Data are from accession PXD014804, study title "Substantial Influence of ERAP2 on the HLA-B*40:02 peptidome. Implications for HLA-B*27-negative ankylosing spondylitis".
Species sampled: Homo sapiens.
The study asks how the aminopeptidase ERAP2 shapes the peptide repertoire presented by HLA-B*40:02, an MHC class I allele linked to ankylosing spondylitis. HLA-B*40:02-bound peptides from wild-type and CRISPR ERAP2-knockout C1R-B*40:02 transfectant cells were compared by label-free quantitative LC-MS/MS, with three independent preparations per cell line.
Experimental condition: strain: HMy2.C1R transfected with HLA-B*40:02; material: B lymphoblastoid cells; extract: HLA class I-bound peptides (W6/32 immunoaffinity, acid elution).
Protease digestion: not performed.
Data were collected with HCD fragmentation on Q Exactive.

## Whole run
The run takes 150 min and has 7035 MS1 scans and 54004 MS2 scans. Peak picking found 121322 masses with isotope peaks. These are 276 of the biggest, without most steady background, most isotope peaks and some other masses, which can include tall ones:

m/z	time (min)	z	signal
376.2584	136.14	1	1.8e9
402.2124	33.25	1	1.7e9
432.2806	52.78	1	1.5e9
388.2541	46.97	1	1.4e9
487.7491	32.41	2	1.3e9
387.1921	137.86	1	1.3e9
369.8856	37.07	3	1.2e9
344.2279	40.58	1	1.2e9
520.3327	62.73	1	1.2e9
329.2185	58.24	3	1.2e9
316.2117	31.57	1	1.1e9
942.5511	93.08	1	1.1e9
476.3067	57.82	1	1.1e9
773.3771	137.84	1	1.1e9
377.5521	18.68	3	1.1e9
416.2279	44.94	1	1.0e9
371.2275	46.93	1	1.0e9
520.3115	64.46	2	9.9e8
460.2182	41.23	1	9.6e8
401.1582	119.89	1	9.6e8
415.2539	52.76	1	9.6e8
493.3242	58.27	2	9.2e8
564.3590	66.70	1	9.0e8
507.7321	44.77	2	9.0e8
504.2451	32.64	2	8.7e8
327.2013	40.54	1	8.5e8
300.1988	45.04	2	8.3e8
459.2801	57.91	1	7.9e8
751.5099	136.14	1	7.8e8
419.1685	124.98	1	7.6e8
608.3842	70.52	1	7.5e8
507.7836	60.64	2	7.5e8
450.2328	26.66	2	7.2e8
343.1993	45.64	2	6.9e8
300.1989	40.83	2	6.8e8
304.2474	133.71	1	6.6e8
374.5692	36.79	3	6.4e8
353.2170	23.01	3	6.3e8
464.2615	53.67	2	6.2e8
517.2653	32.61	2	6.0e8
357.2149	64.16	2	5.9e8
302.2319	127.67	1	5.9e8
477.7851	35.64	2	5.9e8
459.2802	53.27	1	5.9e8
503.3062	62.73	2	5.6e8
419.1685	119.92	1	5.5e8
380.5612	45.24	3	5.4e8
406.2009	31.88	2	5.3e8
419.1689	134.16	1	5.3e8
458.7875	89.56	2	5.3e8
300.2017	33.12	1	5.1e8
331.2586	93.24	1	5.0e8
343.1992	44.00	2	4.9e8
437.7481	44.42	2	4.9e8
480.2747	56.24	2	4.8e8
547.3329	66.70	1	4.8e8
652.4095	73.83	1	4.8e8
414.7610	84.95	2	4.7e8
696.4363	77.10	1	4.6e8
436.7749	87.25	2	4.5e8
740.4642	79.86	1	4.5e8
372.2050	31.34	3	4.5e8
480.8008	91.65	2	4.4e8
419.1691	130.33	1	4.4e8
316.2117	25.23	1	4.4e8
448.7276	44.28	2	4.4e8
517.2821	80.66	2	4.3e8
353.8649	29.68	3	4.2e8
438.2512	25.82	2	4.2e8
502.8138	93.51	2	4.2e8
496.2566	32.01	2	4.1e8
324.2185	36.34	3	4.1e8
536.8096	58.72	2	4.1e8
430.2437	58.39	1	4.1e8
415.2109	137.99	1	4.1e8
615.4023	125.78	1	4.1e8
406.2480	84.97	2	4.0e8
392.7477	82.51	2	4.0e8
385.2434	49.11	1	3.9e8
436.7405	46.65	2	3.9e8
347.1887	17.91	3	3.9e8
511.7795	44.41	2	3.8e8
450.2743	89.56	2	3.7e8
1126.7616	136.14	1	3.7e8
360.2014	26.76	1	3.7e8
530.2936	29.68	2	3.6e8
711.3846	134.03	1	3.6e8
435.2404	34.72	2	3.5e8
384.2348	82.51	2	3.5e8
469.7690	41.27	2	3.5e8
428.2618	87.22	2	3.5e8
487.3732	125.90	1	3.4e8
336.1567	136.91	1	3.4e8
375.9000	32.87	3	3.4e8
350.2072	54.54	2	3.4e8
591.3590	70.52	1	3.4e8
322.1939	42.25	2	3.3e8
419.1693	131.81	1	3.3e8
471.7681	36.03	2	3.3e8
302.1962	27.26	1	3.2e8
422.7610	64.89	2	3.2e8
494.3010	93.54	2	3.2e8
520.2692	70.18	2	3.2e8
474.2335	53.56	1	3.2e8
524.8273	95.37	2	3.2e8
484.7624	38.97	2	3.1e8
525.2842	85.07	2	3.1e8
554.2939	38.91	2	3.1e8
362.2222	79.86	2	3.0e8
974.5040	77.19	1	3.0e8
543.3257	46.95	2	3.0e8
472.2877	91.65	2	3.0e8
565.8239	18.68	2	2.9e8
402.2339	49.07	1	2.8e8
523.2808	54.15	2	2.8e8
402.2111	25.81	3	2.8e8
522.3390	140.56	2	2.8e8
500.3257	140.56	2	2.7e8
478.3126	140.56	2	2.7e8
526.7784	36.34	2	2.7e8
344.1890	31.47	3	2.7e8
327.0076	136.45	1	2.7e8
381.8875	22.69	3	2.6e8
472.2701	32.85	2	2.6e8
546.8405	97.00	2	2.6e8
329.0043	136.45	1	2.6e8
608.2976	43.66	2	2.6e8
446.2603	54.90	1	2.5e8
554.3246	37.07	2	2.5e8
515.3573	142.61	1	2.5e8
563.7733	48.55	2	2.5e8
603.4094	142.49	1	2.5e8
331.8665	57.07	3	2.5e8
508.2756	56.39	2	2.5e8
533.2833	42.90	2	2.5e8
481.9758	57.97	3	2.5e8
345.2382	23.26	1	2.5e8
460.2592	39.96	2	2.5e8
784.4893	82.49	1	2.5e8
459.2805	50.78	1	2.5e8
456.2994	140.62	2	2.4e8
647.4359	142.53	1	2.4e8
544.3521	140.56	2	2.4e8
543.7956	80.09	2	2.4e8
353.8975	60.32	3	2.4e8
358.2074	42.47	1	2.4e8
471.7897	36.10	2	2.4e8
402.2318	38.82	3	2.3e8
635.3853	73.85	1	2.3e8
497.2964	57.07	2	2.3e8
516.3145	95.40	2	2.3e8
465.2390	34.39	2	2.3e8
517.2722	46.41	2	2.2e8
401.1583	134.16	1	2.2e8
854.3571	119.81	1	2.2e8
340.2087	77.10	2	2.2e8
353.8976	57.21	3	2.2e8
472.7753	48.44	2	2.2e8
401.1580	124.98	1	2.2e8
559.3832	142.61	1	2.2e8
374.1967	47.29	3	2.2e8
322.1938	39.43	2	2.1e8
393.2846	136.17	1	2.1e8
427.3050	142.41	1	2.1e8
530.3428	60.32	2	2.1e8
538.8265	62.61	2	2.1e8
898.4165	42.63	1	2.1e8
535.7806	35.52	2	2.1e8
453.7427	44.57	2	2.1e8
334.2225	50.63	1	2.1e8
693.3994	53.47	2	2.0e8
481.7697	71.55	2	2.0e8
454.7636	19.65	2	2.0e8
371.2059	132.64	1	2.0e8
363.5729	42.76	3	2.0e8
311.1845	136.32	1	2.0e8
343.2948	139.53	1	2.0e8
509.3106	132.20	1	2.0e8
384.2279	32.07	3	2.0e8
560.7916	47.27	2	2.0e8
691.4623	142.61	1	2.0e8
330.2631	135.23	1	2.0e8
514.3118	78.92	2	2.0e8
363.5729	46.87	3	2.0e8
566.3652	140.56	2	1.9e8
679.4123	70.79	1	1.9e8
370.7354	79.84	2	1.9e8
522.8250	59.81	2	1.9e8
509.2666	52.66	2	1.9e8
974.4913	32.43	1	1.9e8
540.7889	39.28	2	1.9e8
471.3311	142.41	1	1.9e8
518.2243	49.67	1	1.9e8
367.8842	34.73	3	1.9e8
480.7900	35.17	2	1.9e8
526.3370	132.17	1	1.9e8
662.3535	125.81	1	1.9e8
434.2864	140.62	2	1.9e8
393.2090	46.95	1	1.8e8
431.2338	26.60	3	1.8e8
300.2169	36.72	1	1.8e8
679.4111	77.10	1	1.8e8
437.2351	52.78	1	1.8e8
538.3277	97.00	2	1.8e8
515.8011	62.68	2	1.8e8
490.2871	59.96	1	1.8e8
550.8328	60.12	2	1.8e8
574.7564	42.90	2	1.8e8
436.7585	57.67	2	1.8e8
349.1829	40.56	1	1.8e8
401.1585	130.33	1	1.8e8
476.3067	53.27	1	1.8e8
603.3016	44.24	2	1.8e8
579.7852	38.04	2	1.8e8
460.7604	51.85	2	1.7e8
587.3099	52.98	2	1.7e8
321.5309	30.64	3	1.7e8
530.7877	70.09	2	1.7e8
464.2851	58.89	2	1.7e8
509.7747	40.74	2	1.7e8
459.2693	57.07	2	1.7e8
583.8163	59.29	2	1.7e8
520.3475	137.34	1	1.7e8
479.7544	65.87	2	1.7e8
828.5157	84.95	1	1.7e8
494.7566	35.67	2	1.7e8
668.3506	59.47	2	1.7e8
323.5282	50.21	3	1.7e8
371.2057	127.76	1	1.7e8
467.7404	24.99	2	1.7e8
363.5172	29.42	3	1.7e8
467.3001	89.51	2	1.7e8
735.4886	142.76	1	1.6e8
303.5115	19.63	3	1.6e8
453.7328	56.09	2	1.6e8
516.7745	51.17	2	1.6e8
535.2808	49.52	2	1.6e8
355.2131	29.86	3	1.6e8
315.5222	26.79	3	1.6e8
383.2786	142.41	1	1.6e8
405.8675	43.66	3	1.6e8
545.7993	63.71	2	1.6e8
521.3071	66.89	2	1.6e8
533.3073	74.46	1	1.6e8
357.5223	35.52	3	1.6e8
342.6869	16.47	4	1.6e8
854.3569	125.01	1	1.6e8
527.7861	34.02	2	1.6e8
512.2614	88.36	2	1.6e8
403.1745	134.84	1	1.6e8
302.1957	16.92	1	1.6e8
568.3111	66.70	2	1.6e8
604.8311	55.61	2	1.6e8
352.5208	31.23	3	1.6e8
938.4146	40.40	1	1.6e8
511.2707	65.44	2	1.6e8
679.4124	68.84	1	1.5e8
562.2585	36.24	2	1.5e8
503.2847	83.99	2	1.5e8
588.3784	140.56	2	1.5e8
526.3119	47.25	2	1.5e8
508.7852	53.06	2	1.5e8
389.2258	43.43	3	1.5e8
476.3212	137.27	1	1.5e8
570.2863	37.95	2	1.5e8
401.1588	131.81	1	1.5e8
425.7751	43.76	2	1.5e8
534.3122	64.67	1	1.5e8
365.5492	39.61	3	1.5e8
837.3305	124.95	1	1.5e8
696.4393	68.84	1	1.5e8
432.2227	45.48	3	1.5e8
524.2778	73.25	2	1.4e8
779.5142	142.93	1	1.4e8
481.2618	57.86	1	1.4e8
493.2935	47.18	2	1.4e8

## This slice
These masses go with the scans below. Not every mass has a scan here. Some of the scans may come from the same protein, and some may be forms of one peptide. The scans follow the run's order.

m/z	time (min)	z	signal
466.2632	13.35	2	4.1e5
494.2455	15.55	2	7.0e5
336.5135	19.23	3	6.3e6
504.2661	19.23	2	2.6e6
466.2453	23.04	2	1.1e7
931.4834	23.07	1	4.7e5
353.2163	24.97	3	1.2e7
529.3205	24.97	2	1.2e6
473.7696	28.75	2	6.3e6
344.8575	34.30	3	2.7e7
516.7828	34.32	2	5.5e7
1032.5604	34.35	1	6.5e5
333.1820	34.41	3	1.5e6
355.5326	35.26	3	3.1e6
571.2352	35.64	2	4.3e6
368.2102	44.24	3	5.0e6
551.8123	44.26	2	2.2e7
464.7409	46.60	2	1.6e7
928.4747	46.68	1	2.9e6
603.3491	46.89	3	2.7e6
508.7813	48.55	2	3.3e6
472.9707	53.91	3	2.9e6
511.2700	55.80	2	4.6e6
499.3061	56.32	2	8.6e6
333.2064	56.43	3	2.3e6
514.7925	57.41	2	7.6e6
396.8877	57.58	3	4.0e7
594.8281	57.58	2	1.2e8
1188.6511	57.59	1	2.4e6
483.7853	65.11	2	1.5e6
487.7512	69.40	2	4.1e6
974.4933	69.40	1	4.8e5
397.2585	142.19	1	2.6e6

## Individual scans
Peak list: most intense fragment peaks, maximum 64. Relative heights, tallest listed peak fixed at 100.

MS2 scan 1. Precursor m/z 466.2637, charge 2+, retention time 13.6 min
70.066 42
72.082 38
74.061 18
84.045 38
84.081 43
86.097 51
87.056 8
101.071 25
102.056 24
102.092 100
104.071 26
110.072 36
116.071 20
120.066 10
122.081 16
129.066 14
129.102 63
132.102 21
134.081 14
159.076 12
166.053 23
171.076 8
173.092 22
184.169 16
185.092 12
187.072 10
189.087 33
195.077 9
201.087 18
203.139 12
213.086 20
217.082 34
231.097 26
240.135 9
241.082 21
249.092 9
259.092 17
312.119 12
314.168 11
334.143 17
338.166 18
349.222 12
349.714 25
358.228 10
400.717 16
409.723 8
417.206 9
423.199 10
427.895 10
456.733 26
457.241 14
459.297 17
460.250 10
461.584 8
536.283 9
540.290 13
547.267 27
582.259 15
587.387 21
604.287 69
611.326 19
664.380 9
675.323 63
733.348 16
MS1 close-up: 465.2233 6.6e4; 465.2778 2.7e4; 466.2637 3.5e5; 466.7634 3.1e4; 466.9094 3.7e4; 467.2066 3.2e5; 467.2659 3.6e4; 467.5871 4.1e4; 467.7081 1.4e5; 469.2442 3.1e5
Identified fragments:
- y1, 132.102
- y2, 203.139
- y5, 459.297
- y6, 587.387
- y7++, 358.228
- b2, 217.082
- b8++, 400.717
- y7-NH3++, 349.714
- a2, 189.087
- Imm-E-H2O, 84.045
- Imm-K-NH3, 84.081
- Imm-L/I, 86.097
- Imm-Q, 101.071
- Imm-E, 102.056
Suggested sequence: SEQKGKAAL [99%]

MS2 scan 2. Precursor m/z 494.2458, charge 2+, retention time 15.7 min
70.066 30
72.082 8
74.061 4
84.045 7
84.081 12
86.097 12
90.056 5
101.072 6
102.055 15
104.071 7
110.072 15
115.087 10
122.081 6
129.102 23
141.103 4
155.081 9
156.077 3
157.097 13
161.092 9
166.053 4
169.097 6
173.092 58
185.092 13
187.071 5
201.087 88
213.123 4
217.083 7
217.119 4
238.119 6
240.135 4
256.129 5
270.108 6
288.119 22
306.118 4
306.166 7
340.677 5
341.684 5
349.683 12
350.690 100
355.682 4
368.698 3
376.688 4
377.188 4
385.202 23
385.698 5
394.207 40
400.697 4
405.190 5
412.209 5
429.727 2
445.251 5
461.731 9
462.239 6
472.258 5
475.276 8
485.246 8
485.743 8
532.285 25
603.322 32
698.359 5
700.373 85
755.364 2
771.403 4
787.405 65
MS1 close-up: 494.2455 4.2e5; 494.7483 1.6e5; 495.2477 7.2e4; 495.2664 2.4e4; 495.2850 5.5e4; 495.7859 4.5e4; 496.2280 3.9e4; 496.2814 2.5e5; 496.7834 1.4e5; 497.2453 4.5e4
Identified fragments:
- y1, 90.056
- y2, 161.092
- y4, 445.251
- y5, 532.285
- y6, 603.322
- y7, 700.373
- y7++, 350.690
- y8, 787.405
- y8++, 394.207
- b2, 201.087
- b3, 288.119
- y7-H2O++, 341.684
- y8-H2O++, 385.202
- y8-NH3++, 385.698
- b3-H2O, 270.108
- a2, 173.092
- precursor-H2O++, 485.246
- int. PA-CO, 141.103
- int. SP-CO, 157.097
- int. PA, 169.097
- int. SP, 185.092
- int. ES, 217.083
- int. SPA-H2O, 238.119
- int. SPA, 256.129
- Imm-P, 70.066
- Imm-E-H2O, 84.045
- Imm-Q, 101.072
- Imm-E, 102.055
- precursor-H2O++ M+1, 485.743
Suggested sequence: AESPASRQAA [99%]

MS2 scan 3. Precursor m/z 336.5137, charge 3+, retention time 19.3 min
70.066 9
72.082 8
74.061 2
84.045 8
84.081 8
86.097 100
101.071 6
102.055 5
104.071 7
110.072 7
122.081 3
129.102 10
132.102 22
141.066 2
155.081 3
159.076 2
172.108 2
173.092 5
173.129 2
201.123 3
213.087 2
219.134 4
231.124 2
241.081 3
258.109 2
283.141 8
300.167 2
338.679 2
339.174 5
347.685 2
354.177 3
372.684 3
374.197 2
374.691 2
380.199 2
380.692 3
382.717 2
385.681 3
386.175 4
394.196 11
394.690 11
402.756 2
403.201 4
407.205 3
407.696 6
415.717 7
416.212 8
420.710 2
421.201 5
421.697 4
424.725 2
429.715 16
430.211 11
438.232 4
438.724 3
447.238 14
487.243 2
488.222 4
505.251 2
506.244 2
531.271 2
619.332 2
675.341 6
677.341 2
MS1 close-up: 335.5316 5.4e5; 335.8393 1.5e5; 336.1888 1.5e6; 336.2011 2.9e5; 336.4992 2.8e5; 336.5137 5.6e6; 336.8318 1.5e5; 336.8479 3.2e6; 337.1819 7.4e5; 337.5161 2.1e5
Identified fragments:
- y1, 132.102
- b2, 258.109
- b6, 677.341
- b6++, 339.174
- b7++, 403.201
- b8++, 438.724
- b2-NH3, 241.081
- b4-H2O, 505.251
- b4-NH3, 506.244
- b7-H2O++, 394.196
- b7-NH3++, 394.690
- b8-H2O++, 429.715
- b8-NH3++, 430.211
- a1, 101.071
- int. PG, 155.081
- int. PGQ, 283.141
- int. PGQA, 354.177
- Imm-P, 70.066
- Imm-E-H2O, 84.045
- Imm-K-NH3, 84.081
- Imm-L/I, 86.097
- Imm-E, 102.055
- Imm-H, 110.072
Suggested sequence: QEKHPGQAL [90%]

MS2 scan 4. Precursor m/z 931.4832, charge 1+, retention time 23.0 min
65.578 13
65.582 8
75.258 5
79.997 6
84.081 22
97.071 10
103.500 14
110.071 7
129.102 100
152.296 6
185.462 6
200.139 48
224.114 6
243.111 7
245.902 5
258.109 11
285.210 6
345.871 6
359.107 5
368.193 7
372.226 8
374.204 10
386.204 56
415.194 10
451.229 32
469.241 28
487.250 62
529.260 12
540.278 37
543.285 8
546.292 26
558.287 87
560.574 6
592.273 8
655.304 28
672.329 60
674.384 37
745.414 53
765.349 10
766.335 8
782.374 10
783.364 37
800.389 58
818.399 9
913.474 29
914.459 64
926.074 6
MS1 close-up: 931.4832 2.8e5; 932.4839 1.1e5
Identified fragments:
- y3, 374.204
- y5, 546.292
- y6, 674.384
- y7, 745.414
- b3, 258.109
- b4, 386.204
- b5, 487.250
- b6, 558.287
- b7, 672.329
- b8, 800.389
- y5-NH3, 529.260
- b4-H2O, 368.193
- b5-H2O, 469.241
- b6-H2O, 540.278
- b7-NH3, 655.304
- b8-H2O, 782.374
- b8-NH3, 783.364
- precursor-H2O, 913.474
- precursor-NH3, 914.459
- int. AK, 200.139
- int. NQ, 243.111
- int. AKTA, 372.226
- int. TANQ, 415.194
- Imm-K-NH3, 84.081
Suggested sequence: GEAKTANQL [99%]

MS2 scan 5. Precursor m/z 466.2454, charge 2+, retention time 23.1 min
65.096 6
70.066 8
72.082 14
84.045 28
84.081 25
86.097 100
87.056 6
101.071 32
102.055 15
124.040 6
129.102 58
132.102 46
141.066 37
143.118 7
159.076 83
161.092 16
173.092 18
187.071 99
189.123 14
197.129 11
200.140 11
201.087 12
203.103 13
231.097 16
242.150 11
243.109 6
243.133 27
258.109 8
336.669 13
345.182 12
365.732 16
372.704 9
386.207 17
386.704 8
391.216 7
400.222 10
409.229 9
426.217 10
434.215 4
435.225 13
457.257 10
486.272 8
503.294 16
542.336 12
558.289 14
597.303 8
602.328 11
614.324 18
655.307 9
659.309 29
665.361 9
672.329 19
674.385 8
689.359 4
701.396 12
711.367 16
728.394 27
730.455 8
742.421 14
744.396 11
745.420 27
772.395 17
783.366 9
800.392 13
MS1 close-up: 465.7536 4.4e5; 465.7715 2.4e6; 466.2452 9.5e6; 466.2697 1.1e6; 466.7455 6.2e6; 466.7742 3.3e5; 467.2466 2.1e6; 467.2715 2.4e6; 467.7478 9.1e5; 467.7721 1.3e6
The same neutral mass as scan 4, in a different charge state and at about the same time. The peaks in common include scan 4's b3, b4, b6, b7, b8, y6 and y7.
Identified fragments:
- y1, 132.102
- y6, 674.385
- y7, 745.420
- b2, 187.071
- b3, 258.109
- b4, 386.207
- b6, 558.289
- b7, 672.329
- b7++, 336.669
- b8, 800.392
- y2-H2O, 242.150
- y2-NH3, 243.133
- y7-NH3, 728.394
- b7-NH3, 655.307
- b8-NH3, 783.366
- a2, 159.076
- a8, 772.395
- int. TA, 173.092
- int. AK, 200.140
- int. EA, 201.087
- int. NQ, 243.109
- Imm-E-H2O, 84.045
- Imm-K-NH3, 84.081
- Imm-L/I, 86.097
- Imm-N, 87.056
- Imm-Q, 101.071
- Imm-E, 102.055
Suggested sequence: GEAKTANQL [99%]

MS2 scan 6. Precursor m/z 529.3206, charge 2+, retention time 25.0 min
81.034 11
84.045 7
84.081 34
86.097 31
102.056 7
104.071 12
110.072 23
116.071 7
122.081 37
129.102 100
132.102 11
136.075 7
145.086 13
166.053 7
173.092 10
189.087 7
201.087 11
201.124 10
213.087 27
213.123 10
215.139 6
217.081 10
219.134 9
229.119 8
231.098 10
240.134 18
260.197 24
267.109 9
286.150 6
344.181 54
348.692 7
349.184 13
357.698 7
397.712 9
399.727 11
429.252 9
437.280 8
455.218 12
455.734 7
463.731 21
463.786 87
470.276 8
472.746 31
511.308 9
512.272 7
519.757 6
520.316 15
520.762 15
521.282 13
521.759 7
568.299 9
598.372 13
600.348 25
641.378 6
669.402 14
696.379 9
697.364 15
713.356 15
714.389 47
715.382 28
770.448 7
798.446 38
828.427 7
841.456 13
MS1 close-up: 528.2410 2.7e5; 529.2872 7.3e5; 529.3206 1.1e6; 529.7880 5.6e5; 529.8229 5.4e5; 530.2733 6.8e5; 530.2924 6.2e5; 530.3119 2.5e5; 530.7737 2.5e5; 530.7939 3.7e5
Identified fragments:
- y1, 132.102
- y2, 260.197
- b2, 286.150
- b4, 470.276
- b5, 598.372
- b6, 669.402
- b7, 798.446
- b7++, 399.727
- a7, 770.448
- precursor-H2O++, 520.316
- Imm-E-H2O, 84.045
- Imm-K-NH3, 84.081
- Imm-L/I, 86.097
- Imm-E, 102.056
Suggested sequence: RELAKAEKL [99%]

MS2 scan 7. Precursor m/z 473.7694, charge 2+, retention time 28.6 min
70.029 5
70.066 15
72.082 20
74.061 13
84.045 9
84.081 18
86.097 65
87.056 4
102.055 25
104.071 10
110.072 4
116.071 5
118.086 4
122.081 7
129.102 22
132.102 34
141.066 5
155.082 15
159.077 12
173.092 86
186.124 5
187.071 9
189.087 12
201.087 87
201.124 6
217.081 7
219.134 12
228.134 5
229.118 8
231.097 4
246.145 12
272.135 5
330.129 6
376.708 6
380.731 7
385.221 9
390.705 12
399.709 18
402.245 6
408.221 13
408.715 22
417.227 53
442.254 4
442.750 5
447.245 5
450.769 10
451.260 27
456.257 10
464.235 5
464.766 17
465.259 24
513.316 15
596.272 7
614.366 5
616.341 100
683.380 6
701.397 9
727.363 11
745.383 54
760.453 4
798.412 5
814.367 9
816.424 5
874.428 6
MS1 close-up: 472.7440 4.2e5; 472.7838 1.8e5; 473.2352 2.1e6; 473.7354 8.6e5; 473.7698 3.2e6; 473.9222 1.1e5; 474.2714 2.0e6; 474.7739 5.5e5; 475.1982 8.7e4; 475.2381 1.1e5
Identified fragments:
- y1, 132.102
- y2, 246.145
- b2, 272.135
- b3, 385.221
- b4, 513.316
- b5, 614.366
- b6, 701.397
- b7++, 408.221
- y2-H2O, 228.134
- y2-NH3, 229.118
- b6-H2O, 683.380
- b7-NH3, 798.412
- b7-NH3++, 399.709
- precursor-H2O++, 464.766
- precursor-NH3++, 465.259
- Imm-T, 74.061
- Imm-K-NH3, 84.081
- Imm-L/I, 86.097
- Imm-N, 87.056
Suggested sequence: RDLKTSNL [99%]

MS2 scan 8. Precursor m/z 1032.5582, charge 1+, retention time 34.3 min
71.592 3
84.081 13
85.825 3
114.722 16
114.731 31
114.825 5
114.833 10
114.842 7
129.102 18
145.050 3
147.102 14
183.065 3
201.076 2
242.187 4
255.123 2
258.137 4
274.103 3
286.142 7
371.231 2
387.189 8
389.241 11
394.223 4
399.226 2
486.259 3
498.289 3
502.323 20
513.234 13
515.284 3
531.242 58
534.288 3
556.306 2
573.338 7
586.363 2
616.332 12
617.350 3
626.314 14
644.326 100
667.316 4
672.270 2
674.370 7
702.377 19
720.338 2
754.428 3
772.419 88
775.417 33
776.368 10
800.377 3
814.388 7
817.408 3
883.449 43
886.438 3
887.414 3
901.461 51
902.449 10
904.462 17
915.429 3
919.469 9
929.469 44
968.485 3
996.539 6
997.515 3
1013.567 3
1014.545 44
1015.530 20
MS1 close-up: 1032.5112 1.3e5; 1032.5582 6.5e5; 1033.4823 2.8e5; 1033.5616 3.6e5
Identified fragments:
- y3, 389.241
- y4, 502.323
- y5, 617.350
- y6, 674.370
- y7, 775.417
- y8, 904.462
- b5, 531.242
- b6, 644.326
- b7, 772.419
- b8, 901.461
- y3-H2O, 371.231
- b5-H2O, 513.234
- b6-H2O, 626.314
- b8-H2O, 883.449
- a6, 616.332
- precursor-H2O, 1014.545
- precursor-NH3, 1015.530
- int. IK, 242.187
- int. TGD, 274.103
- int. GDI, 286.142
- int. TGDI, 387.189
- int. DIKE, 486.259
- Imm-K-NH3, 84.081
Suggested sequence: KETGDIKEL [99%]

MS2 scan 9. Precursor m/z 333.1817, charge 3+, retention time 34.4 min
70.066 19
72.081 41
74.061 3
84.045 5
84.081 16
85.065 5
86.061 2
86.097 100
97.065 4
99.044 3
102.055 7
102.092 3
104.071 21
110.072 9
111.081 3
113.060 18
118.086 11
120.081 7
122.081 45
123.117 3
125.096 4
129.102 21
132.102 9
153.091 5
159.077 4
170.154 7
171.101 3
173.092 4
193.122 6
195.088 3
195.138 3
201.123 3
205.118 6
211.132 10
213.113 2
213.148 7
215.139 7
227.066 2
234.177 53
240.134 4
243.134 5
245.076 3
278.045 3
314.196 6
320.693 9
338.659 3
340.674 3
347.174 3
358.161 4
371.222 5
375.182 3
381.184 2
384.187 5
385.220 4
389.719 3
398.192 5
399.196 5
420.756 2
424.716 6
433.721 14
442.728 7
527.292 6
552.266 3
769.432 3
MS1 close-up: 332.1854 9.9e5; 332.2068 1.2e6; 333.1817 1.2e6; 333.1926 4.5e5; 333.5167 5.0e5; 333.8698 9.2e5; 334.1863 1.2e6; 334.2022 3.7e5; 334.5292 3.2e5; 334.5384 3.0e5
Identified fragments:
- y1, 118.086
- y2, 205.118
- y4, 399.196
- y5, 527.292
- y6++, 320.693
- y8++, 442.728
- b2, 243.134
- b3, 358.161
- y4-H2O, 381.184
- y8-H2O++, 433.721
- a2, 215.139
- Imm-V, 72.081
- Imm-E-H2O, 84.045
- Imm-K-NH3, 84.081
- Imm-L/I, 86.097
- Imm-E, 102.055
- Imm-H, 110.072
Suggested sequence: LEDLKGHSV [99%]

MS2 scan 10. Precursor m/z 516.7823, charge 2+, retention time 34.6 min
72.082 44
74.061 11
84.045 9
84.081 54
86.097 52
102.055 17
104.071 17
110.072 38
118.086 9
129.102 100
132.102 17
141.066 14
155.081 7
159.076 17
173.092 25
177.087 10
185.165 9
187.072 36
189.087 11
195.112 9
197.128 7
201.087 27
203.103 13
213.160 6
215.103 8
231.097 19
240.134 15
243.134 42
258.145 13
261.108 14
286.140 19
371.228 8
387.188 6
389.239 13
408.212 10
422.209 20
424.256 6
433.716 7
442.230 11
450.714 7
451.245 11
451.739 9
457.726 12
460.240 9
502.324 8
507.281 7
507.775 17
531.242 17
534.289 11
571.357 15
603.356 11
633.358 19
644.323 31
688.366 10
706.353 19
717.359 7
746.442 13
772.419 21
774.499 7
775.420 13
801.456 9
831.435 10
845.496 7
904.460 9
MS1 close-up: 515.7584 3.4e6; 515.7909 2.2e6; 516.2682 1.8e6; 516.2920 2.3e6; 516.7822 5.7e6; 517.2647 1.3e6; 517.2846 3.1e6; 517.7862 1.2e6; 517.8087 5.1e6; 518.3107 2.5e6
The same neutral mass as scan 8, in a different charge state and at about the same time. Shared peaks include scan 8's b5, b6, b7, y3, y4, y7 and y8.
Identified fragments:
- y1, 132.102
- y3, 389.239
- y4, 502.324
- y7, 775.420
- y8, 904.460
- b2, 258.145
- b5, 531.242
- b6, 644.323
- b7, 772.419
- y2-H2O, 243.134
- y3-H2O, 371.228
- b2-H2O, 240.134
- b8-H2O++, 442.230
- precursor-H2O++, 507.775
- int. GDI, 286.140
- int. TGDI, 387.188
- Imm-T, 74.061
- Imm-E-H2O, 84.045
- Imm-K-NH3, 84.081
- Imm-L/I, 86.097
- Imm-E, 102.055
Suggested sequence: KETGDIKEL [99%]

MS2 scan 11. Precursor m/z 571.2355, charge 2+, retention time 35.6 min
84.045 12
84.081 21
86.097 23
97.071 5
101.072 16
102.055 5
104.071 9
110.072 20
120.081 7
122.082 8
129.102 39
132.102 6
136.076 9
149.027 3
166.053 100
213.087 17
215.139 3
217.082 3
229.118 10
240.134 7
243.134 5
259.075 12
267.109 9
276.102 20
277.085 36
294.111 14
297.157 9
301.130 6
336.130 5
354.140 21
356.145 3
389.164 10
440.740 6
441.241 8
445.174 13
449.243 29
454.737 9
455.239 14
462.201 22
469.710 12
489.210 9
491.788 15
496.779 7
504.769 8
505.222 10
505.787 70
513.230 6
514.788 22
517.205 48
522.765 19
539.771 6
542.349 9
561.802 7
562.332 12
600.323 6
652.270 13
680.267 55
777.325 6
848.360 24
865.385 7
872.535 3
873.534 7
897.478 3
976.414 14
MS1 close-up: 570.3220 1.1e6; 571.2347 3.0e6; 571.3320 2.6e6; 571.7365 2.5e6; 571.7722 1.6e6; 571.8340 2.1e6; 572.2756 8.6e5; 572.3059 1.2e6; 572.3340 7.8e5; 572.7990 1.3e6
Identified fragments:
- y1, 166.053
- y2, 294.111
- y4, 462.201
- b2, 217.082
- b3, 354.140
- b4, 517.205
- b5, 680.267
- b6, 777.325
- b6++, 389.164
- b7, 848.360
- b8, 976.414
- y2-H2O, 276.102
- y2-NH3, 277.085
- y4-NH3, 445.174
- b3-H2O, 336.130
- a4, 489.210
- a5, 652.270
- int. EH, 267.109
- int. PAQ, 297.157
- int. HY, 301.130
- Imm-E-H2O, 84.045
- Imm-Q, 101.072
- Imm-E, 102.055
- Imm-H, 110.072
- Imm-Y, 136.076
Suggested sequence: SEHYYPAQM(+15.99) [99%]

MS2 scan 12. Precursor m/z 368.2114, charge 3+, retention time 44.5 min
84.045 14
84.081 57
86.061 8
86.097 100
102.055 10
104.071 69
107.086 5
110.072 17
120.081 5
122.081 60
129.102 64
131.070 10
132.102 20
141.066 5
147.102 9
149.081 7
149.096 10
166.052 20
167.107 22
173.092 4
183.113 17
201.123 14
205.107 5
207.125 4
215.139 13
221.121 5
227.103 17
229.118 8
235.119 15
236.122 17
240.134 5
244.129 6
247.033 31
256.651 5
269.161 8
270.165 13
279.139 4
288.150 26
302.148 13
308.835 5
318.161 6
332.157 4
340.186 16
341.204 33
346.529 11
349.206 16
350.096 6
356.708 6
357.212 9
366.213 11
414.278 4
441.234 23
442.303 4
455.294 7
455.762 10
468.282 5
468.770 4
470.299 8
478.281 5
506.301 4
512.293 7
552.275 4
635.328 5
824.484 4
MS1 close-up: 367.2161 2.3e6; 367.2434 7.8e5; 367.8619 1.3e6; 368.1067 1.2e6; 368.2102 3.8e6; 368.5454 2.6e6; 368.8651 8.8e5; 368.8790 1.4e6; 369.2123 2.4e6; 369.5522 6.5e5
Identified fragments:
- y1, 166.052
- y2, 279.139
- b2, 244.129
- b3, 357.212
- b4, 470.299
- b7, 824.484
- y2-CH4SO, 215.139
- y4-CH4SO, 441.234
- b2-NH3, 227.103
- b3-NH3, 340.186
- a4, 442.303
- Imm-E-H2O, 84.045
- Imm-K-NH3, 84.081
- Imm-L/I, 86.097
- Imm-E, 102.055
Suggested sequence: KDILKPEIM(+15.99) [99%]

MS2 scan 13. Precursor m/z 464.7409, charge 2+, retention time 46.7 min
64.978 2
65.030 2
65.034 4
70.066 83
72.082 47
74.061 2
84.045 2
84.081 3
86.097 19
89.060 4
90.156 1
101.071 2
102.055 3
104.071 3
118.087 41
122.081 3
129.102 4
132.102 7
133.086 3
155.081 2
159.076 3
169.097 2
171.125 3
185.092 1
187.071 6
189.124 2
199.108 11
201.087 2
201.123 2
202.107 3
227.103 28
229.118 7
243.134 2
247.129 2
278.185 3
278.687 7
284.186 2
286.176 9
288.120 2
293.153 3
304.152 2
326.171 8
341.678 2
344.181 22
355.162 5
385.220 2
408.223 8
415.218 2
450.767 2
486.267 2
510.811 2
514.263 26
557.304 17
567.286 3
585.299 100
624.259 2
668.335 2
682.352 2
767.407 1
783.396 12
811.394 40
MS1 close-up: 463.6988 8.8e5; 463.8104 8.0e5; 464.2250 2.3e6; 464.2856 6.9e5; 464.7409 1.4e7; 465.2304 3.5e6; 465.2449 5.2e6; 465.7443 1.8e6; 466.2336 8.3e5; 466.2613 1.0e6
Identified fragments:
- y1, 118.087
- y2, 247.129
- y3, 344.181
- y4, 415.218
- b3, 385.220
- b4, 514.263
- b5, 585.299
- b5++, 293.153
- b6, 682.352
- b6++, 341.678
- b7, 811.394
- y2-H2O, 229.118
- y3-H2O, 326.171
- b5-H2O, 567.286
- a4, 486.267
- a5, 557.304
- a7, 783.396
- int. AP, 169.097
- int. PE-CO, 199.108
- int. EA, 201.087
- int. PE, 227.103
- int. LE, 243.134
- Imm-P, 70.066
- Imm-V, 72.082
- Imm-E-H2O, 84.045
- Imm-L/I, 86.097
- Imm-E, 102.055
Suggested sequence: RDLEAPEV [99%]

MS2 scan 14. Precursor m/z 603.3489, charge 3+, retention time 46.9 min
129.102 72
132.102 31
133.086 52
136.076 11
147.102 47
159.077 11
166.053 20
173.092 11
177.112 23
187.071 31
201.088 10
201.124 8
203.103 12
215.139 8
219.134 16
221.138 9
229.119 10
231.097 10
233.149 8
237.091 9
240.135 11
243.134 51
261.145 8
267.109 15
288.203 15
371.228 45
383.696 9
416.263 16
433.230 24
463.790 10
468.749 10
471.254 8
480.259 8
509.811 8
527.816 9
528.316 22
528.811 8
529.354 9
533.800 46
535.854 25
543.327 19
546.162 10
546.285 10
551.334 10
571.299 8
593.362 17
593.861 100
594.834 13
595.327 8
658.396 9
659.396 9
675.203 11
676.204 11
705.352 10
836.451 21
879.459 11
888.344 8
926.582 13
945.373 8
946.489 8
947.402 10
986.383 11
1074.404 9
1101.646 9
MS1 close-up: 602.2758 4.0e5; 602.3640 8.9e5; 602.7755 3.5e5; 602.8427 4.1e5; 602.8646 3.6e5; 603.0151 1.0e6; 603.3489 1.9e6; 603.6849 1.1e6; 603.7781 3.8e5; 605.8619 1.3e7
Identified fragments: none
Suggested sequence: not identified

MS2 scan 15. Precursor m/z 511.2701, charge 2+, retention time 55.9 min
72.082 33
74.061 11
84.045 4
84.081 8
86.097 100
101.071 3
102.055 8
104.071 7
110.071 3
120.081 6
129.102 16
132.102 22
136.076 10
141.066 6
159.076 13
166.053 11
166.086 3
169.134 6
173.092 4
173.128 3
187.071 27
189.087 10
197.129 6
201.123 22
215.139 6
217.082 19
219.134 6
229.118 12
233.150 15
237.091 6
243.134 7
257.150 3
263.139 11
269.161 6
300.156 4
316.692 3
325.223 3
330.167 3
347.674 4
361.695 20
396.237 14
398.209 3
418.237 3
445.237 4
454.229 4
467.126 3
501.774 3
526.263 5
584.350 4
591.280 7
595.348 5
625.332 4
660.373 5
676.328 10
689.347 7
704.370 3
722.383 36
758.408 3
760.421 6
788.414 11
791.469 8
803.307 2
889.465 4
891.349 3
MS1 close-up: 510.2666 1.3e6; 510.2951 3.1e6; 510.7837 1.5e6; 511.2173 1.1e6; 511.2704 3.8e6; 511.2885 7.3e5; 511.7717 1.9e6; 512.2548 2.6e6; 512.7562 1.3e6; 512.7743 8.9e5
Identified fragments:
- y1, 132.102
- y2, 269.161
- y4, 526.263
- y5, 625.332
- y6, 722.383
- y6++, 361.695
- y7++, 418.237
- b2, 187.071
- b3, 300.156
- y6-H2O, 704.370
- a2, 159.076
- int. PV-CO, 169.134
- int. PV, 197.129
- int. EI-CO, 215.139
- int. EI, 243.134
- int. PVQE, 454.229
- Imm-V, 72.082
- Imm-E-H2O, 84.045
- Imm-L/I, 86.097
- Imm-Q, 101.071
- Imm-E, 102.055
- Imm-H, 110.071
Suggested sequence: GEIPVQEHL [99%]

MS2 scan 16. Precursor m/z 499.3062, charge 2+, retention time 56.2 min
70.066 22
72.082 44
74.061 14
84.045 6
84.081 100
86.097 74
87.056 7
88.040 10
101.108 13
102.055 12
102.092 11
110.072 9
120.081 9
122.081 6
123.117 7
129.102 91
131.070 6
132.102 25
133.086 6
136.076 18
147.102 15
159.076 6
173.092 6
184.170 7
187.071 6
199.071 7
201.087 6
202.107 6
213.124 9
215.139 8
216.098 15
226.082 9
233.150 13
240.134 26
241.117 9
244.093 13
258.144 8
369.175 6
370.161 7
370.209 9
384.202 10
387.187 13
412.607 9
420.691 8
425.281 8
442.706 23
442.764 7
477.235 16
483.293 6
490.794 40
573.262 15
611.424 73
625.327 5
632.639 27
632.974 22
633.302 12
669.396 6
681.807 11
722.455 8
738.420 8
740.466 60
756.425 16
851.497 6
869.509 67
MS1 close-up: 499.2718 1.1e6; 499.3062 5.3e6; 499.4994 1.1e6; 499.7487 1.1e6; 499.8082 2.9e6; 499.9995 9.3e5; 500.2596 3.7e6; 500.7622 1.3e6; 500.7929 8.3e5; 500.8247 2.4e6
Identified fragments:
- y1, 132.102
- y5, 611.424
- y6, 740.466
- y7, 869.509
- b2, 258.144
- b3, 387.187
- y6-H2O, 722.455
- y7-H2O, 851.497
- b2-H2O, 240.134
- b2-NH3, 241.117
- b3-H2O, 369.175
- b3-NH3, 370.161
- a1, 101.108
- precursor-NH3++, 490.794
- Imm-P, 70.066
- Imm-E-H2O, 84.045
- Imm-K-NH3, 84.081
- Imm-L/I, 86.097
- Imm-E, 102.055
Suggested sequence: KEEPIRLL [99%]
Apparently also in the isolation window: NESSVLHTL, charge 2, m/z 500.26; its peaks: y2 233.150, b2 244.093, y3 370.209, y4 483.293, y6 669.396, y7 756.425

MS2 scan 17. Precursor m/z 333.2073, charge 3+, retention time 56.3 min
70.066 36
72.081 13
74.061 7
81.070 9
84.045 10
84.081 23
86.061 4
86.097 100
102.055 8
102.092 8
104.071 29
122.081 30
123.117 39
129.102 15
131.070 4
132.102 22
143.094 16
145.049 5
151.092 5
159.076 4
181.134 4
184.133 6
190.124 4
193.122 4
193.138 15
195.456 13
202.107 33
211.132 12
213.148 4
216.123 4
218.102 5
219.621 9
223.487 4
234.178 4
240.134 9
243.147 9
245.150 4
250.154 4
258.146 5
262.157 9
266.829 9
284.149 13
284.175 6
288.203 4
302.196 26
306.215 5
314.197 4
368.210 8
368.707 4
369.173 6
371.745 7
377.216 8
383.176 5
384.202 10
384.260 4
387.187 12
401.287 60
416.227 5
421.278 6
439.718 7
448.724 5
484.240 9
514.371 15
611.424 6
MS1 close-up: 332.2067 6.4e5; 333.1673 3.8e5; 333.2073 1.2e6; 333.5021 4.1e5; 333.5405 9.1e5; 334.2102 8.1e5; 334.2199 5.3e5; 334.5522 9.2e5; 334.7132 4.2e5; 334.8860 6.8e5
The same neutral mass as scan 16, in a different charge state and at about the same time. Shared peaks include that scan's b2, b3, y1 and y5.
Identified fragments:
- y1, 132.102
- y3, 401.287
- y4, 514.371
- y5, 611.424
- y5++, 306.215
- b2, 258.146
- b3, 387.187
- b4, 484.240
- b6++, 377.216
- y3-NH3, 384.260
- b2-H2O, 240.134
- b3-H2O, 369.173
- b6-H2O++, 368.210
- b6-NH3++, 368.707
- Imm-P, 70.066
- Imm-E-H2O, 84.045
- Imm-K-NH3, 84.081
- Imm-L/I, 86.097
- Imm-E, 102.055
Suggested sequence: KEEPIRLL [99%]

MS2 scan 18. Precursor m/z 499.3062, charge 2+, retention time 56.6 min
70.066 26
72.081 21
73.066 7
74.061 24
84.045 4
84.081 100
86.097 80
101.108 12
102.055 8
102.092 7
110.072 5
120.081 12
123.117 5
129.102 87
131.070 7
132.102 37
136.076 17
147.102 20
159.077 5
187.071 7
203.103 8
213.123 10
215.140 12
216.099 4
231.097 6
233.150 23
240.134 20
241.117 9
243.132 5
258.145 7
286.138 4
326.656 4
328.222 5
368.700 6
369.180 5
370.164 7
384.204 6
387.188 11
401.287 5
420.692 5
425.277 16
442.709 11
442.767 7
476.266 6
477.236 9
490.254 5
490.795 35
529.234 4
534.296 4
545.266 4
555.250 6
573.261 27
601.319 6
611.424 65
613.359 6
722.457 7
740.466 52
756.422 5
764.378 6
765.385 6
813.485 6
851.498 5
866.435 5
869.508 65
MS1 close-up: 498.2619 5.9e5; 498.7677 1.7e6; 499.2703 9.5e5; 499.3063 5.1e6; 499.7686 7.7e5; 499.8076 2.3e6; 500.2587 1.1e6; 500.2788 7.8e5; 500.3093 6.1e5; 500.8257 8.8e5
Same precursor as scan 16 and at about the same time. Shared peaks include that scan's b2, b3, y1, y5, y6 and y7.
Identified fragments:
- y1, 132.102
- y3, 401.287
- y5, 611.424
- y6, 740.466
- y7, 869.508
- b2, 258.145
- b3, 387.188
- y6-H2O, 722.457
- y7-H2O, 851.498
- b2-H2O, 240.134
- b2-NH3, 241.117
- b3-H2O, 369.180
- b3-NH3, 370.164
- b6-NH3++, 368.700
- a1, 101.108
- precursor-NH3++, 490.795
- Imm-P, 70.066
- Imm-E-H2O, 84.045
- Imm-K-NH3, 84.081
- Imm-L/I, 86.097
- Imm-E, 102.055
Suggested sequence: KEEPIRLL [99%]

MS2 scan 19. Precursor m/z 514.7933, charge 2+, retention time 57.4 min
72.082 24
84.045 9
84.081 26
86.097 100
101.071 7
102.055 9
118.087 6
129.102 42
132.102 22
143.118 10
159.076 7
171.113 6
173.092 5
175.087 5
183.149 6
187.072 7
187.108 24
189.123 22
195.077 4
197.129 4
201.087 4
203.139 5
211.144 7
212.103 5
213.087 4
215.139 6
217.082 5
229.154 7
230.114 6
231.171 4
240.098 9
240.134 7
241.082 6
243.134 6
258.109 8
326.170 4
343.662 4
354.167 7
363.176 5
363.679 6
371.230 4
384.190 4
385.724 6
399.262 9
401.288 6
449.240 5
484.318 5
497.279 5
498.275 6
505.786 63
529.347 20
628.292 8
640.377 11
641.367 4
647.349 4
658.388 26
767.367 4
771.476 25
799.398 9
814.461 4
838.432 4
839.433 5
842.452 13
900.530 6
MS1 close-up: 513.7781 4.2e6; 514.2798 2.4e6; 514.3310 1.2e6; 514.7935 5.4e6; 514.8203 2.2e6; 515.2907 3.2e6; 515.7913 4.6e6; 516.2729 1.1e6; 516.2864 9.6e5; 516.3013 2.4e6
Identified fragments:
- y1, 132.102
- y3, 401.288
- y4, 529.347
- y5, 658.388
- y6, 771.476
- b2, 258.109
- b5, 628.292
- b7++, 449.240
- y5-H2O, 640.377
- y5-NH3, 641.367
- b2-H2O, 240.098
- b2-NH3, 241.082
- b3-NH3, 354.167
- b6-NH3, 767.367
- b6-NH3++, 384.190
- a1, 101.071
- a2, 230.114
- precursor-H2O++, 505.786
- int. EI-CO, 215.139
- int. EI, 243.134
- Imm-E-H2O, 84.045
- Imm-L/I, 86.097
- Imm-E, 102.055
Suggested sequence: QEIEQRLL [80%] or QELEQRLL [15%]
I/L variants: identical fragment masses.

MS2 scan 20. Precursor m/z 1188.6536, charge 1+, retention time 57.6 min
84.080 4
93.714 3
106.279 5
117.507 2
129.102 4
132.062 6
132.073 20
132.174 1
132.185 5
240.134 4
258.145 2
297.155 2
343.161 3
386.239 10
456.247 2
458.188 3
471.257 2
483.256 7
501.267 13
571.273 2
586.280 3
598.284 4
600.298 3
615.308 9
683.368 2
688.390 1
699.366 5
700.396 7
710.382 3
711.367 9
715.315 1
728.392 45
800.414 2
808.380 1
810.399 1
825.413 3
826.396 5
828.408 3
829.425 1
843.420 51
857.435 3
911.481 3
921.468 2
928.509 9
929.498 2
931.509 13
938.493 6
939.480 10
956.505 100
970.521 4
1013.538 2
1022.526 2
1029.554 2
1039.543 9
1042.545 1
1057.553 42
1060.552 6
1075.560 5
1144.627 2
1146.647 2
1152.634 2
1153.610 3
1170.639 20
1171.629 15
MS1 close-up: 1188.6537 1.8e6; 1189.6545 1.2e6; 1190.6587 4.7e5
Identified fragments:
- y6, 688.390
- y8, 931.509
- y9, 1060.552
- b2, 258.145
- b3, 386.239
- b4, 501.267
- b5, 615.308
- b6, 728.392
- b7, 843.420
- b8, 956.505
- b9, 1057.553
- y9-H2O, 1042.545
- b5-NH3, 598.284
- b6-H2O, 710.382
- b6-NH3, 711.367
- b7-H2O, 825.413
- b7-NH3, 826.396
- b8-H2O, 938.493
- b8-NH3, 939.480
- b9-H2O, 1039.543
- a6, 700.396
- a8, 928.509
- a9, 1029.554
- precursor-H2O, 1170.639
- precursor-NH3, 1171.629
- int. DNI, 343.161
- int. NIDI, 456.247
- int. DNID, 458.188
- int. KDNI, 471.257
- Imm-K-NH3, 84.080
Suggested sequence: KEKDNIDITL [99%]

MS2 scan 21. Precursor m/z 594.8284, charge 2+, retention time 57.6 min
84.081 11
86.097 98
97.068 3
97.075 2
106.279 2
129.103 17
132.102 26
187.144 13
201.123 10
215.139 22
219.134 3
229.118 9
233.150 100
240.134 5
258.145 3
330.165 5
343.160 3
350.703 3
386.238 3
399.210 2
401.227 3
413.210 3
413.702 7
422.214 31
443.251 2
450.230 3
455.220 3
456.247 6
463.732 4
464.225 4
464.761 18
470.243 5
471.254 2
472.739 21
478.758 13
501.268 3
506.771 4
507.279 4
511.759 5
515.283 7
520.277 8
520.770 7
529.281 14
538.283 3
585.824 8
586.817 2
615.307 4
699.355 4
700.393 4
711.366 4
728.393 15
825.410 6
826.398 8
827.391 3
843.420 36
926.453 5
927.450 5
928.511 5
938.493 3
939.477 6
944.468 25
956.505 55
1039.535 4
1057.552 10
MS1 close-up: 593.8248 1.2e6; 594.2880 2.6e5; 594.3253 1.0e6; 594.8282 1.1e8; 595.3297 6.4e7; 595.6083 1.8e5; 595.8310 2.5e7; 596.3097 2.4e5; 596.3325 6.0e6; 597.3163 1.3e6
The same neutral mass as scan 20, in a different charge state and at about the same time. Shared peaks include that scan's b2, b3, b4, b5, b6, b7, b8 and b9.
Identified fragments:
- y1, 132.102
- y2, 233.150
- b2, 258.145
- b3, 386.238
- b4, 501.268
- b5, 615.307
- b6, 728.393
- b7, 843.420
- b7++, 422.214
- b8, 956.505
- b8++, 478.758
- b9, 1057.552
- b9++, 529.281
- y2-H2O, 215.139
- y4-H2O, 443.251
- b2-H2O, 240.134
- b6-NH3, 711.366
- b7-H2O, 825.410
- b7-NH3, 826.398
- b7-H2O++, 413.210
- b7-NH3++, 413.702
- b8-H2O, 938.493
- b8-NH3, 939.477
- b8-NH3++, 470.243
- b9-H2O, 1039.535
- b9-H2O++, 520.277
- b9-NH3++, 520.770
- a8, 928.511
- precursor-H2O++, 585.824
- int. ID-CO, 201.123
- int. ID, 229.118
- int. DIT, 330.165
- int. DNI, 343.160
- int. NIDI, 456.247
- int. KDNI, 471.254
- Imm-K-NH3, 84.081
- Imm-L/I, 86.097
Suggested sequence: KEKDNIDITL [99%]

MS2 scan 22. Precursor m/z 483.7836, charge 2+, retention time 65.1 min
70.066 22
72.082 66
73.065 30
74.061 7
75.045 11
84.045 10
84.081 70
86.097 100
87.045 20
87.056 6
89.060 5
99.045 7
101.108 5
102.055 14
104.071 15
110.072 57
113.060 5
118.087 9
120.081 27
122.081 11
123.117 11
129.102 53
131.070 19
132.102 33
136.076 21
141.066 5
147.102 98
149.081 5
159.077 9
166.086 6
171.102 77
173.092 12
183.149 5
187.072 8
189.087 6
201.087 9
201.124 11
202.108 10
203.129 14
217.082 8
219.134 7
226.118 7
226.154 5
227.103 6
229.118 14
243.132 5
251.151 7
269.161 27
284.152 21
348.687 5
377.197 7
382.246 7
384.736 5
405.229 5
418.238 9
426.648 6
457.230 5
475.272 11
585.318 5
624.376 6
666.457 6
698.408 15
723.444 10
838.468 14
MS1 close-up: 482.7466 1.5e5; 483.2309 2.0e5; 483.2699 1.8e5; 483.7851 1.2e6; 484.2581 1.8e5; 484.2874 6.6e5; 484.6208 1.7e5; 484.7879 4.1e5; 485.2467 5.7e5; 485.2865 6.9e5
Identified fragments:
- y1, 132.102
- y2, 269.161
- y3, 382.246
- y5, 624.376
- y6, 723.444
- y7, 838.468
- b6, 698.408
- b7++, 418.238
- y2-H2O, 251.151
- b2-H2O, 226.118
- b2-NH3, 227.103
- a1, 101.108
- precursor-NH3++, 475.272
- int. DVEI, 457.230
- Imm-V, 72.082
- Imm-E-H2O, 84.045
- Imm-K-NH3, 84.081
- Imm-L/I, 86.097
- Imm-E, 102.055
- Imm-H, 110.072
Suggested sequence: KDVEILHL [99%]

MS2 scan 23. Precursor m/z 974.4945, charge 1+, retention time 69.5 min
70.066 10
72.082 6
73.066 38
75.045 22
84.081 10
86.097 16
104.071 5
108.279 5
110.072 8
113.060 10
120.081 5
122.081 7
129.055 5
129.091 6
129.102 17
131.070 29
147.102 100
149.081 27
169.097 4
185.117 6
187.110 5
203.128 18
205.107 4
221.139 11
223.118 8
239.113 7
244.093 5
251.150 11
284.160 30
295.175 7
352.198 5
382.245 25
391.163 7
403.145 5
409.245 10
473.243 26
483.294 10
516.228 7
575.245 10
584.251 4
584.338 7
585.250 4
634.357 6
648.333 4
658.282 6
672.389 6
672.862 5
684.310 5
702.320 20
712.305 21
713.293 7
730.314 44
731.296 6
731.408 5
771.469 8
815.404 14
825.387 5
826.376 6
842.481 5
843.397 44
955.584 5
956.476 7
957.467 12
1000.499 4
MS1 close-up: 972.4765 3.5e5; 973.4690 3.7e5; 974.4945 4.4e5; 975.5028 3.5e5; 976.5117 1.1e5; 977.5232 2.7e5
Identified fragments:
- y3, 382.245
- y4, 483.294
- y5, 584.338
- y6, 731.408
- b2, 244.093
- b3, 391.163
- b6, 730.314
- b7, 843.397
- b5-H2O, 575.245
- b6-H2O, 712.305
- b6-NH3, 713.293
- b7-H2O, 825.387
- b7-NH3, 826.376
- a6, 702.320
- a7, 815.404
- precursor-H2O, 956.476
- precursor-NH3, 957.467
- int. THI, 352.198
- Imm-L/I, 86.097
- Imm-H, 110.072
- Imm-F, 120.081
Suggested sequence: NEFTTHIL [99%]

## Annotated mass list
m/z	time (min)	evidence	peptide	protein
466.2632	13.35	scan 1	SEQKGKAAL	SPECC1L
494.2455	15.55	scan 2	AESPASRQAA	GATAD2A
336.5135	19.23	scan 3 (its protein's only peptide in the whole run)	QEKHPGQAL	TGS1 (rests on one peptide)
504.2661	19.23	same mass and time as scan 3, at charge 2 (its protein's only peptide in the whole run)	QEKHPGQAL	TGS1 (rests on one peptide)
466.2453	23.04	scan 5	GEAKTANQL	RAD50
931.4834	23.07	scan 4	GEAKTANQL	RAD50
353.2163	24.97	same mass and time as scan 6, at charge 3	RELAKAEKL	GRAMD1A
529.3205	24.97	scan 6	RELAKAEKL	GRAMD1A
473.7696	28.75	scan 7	RDLKTSNL	CDK11A (or a close relative)
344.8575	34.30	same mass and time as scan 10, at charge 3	KETGDIKEL	SQLE
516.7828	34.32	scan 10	KETGDIKEL	SQLE
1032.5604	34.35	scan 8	KETGDIKEL	SQLE
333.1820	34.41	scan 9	LEDLKGHSV	MCM2
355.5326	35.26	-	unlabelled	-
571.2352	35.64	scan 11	SEHYYPAQM(+15.99)	FRMD4A
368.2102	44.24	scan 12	KDILKPEIM(+15.99)	EXOSC2
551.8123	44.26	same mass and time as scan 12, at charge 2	KDILKPEIM(+15.99)	EXOSC2
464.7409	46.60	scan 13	RDLEAPEV	BAG6
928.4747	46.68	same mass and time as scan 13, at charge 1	RDLEAPEV	BAG6
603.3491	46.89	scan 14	unlabelled	-
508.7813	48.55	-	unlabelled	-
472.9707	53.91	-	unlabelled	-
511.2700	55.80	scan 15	GEIPVQEHL	SPECC1L
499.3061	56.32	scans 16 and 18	KEEPIRLL	SMG6
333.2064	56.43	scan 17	KEEPIRLL	SMG6
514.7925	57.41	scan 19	QEIEQRLL (I or L uncertain)	GATAD2A (or a close relative)
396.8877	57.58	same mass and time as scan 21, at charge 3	KEKDNIDITL	ARL8B (or a close relative)
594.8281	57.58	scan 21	KEKDNIDITL	ARL8B (or a close relative)
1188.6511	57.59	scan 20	KEKDNIDITL	ARL8B (or a close relative)
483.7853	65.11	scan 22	KDVEILHL	SPECC1L
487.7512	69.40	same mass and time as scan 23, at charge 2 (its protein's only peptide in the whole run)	NEFTTHIL	RPA2 (rests on one peptide)
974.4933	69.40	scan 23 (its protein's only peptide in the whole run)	NEFTTHIL	RPA2 (rests on one peptide)
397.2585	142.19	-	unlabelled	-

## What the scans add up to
- Scans 1, 15 and 22: 3 peptides of Cytospin-A (SPECC1L, Q69YQ0). These scans cover residues 195-202, 550-558 and 909-917 of its 1117 residues.
- Scans 2 and 19: 2 peptides of Transcriptional repressor p66-alpha (GATAD2A, Q86YP4). These scans cover residues 338-347 and 470-477 of its 633 residues. 1 of the peptides could also come from a close relative.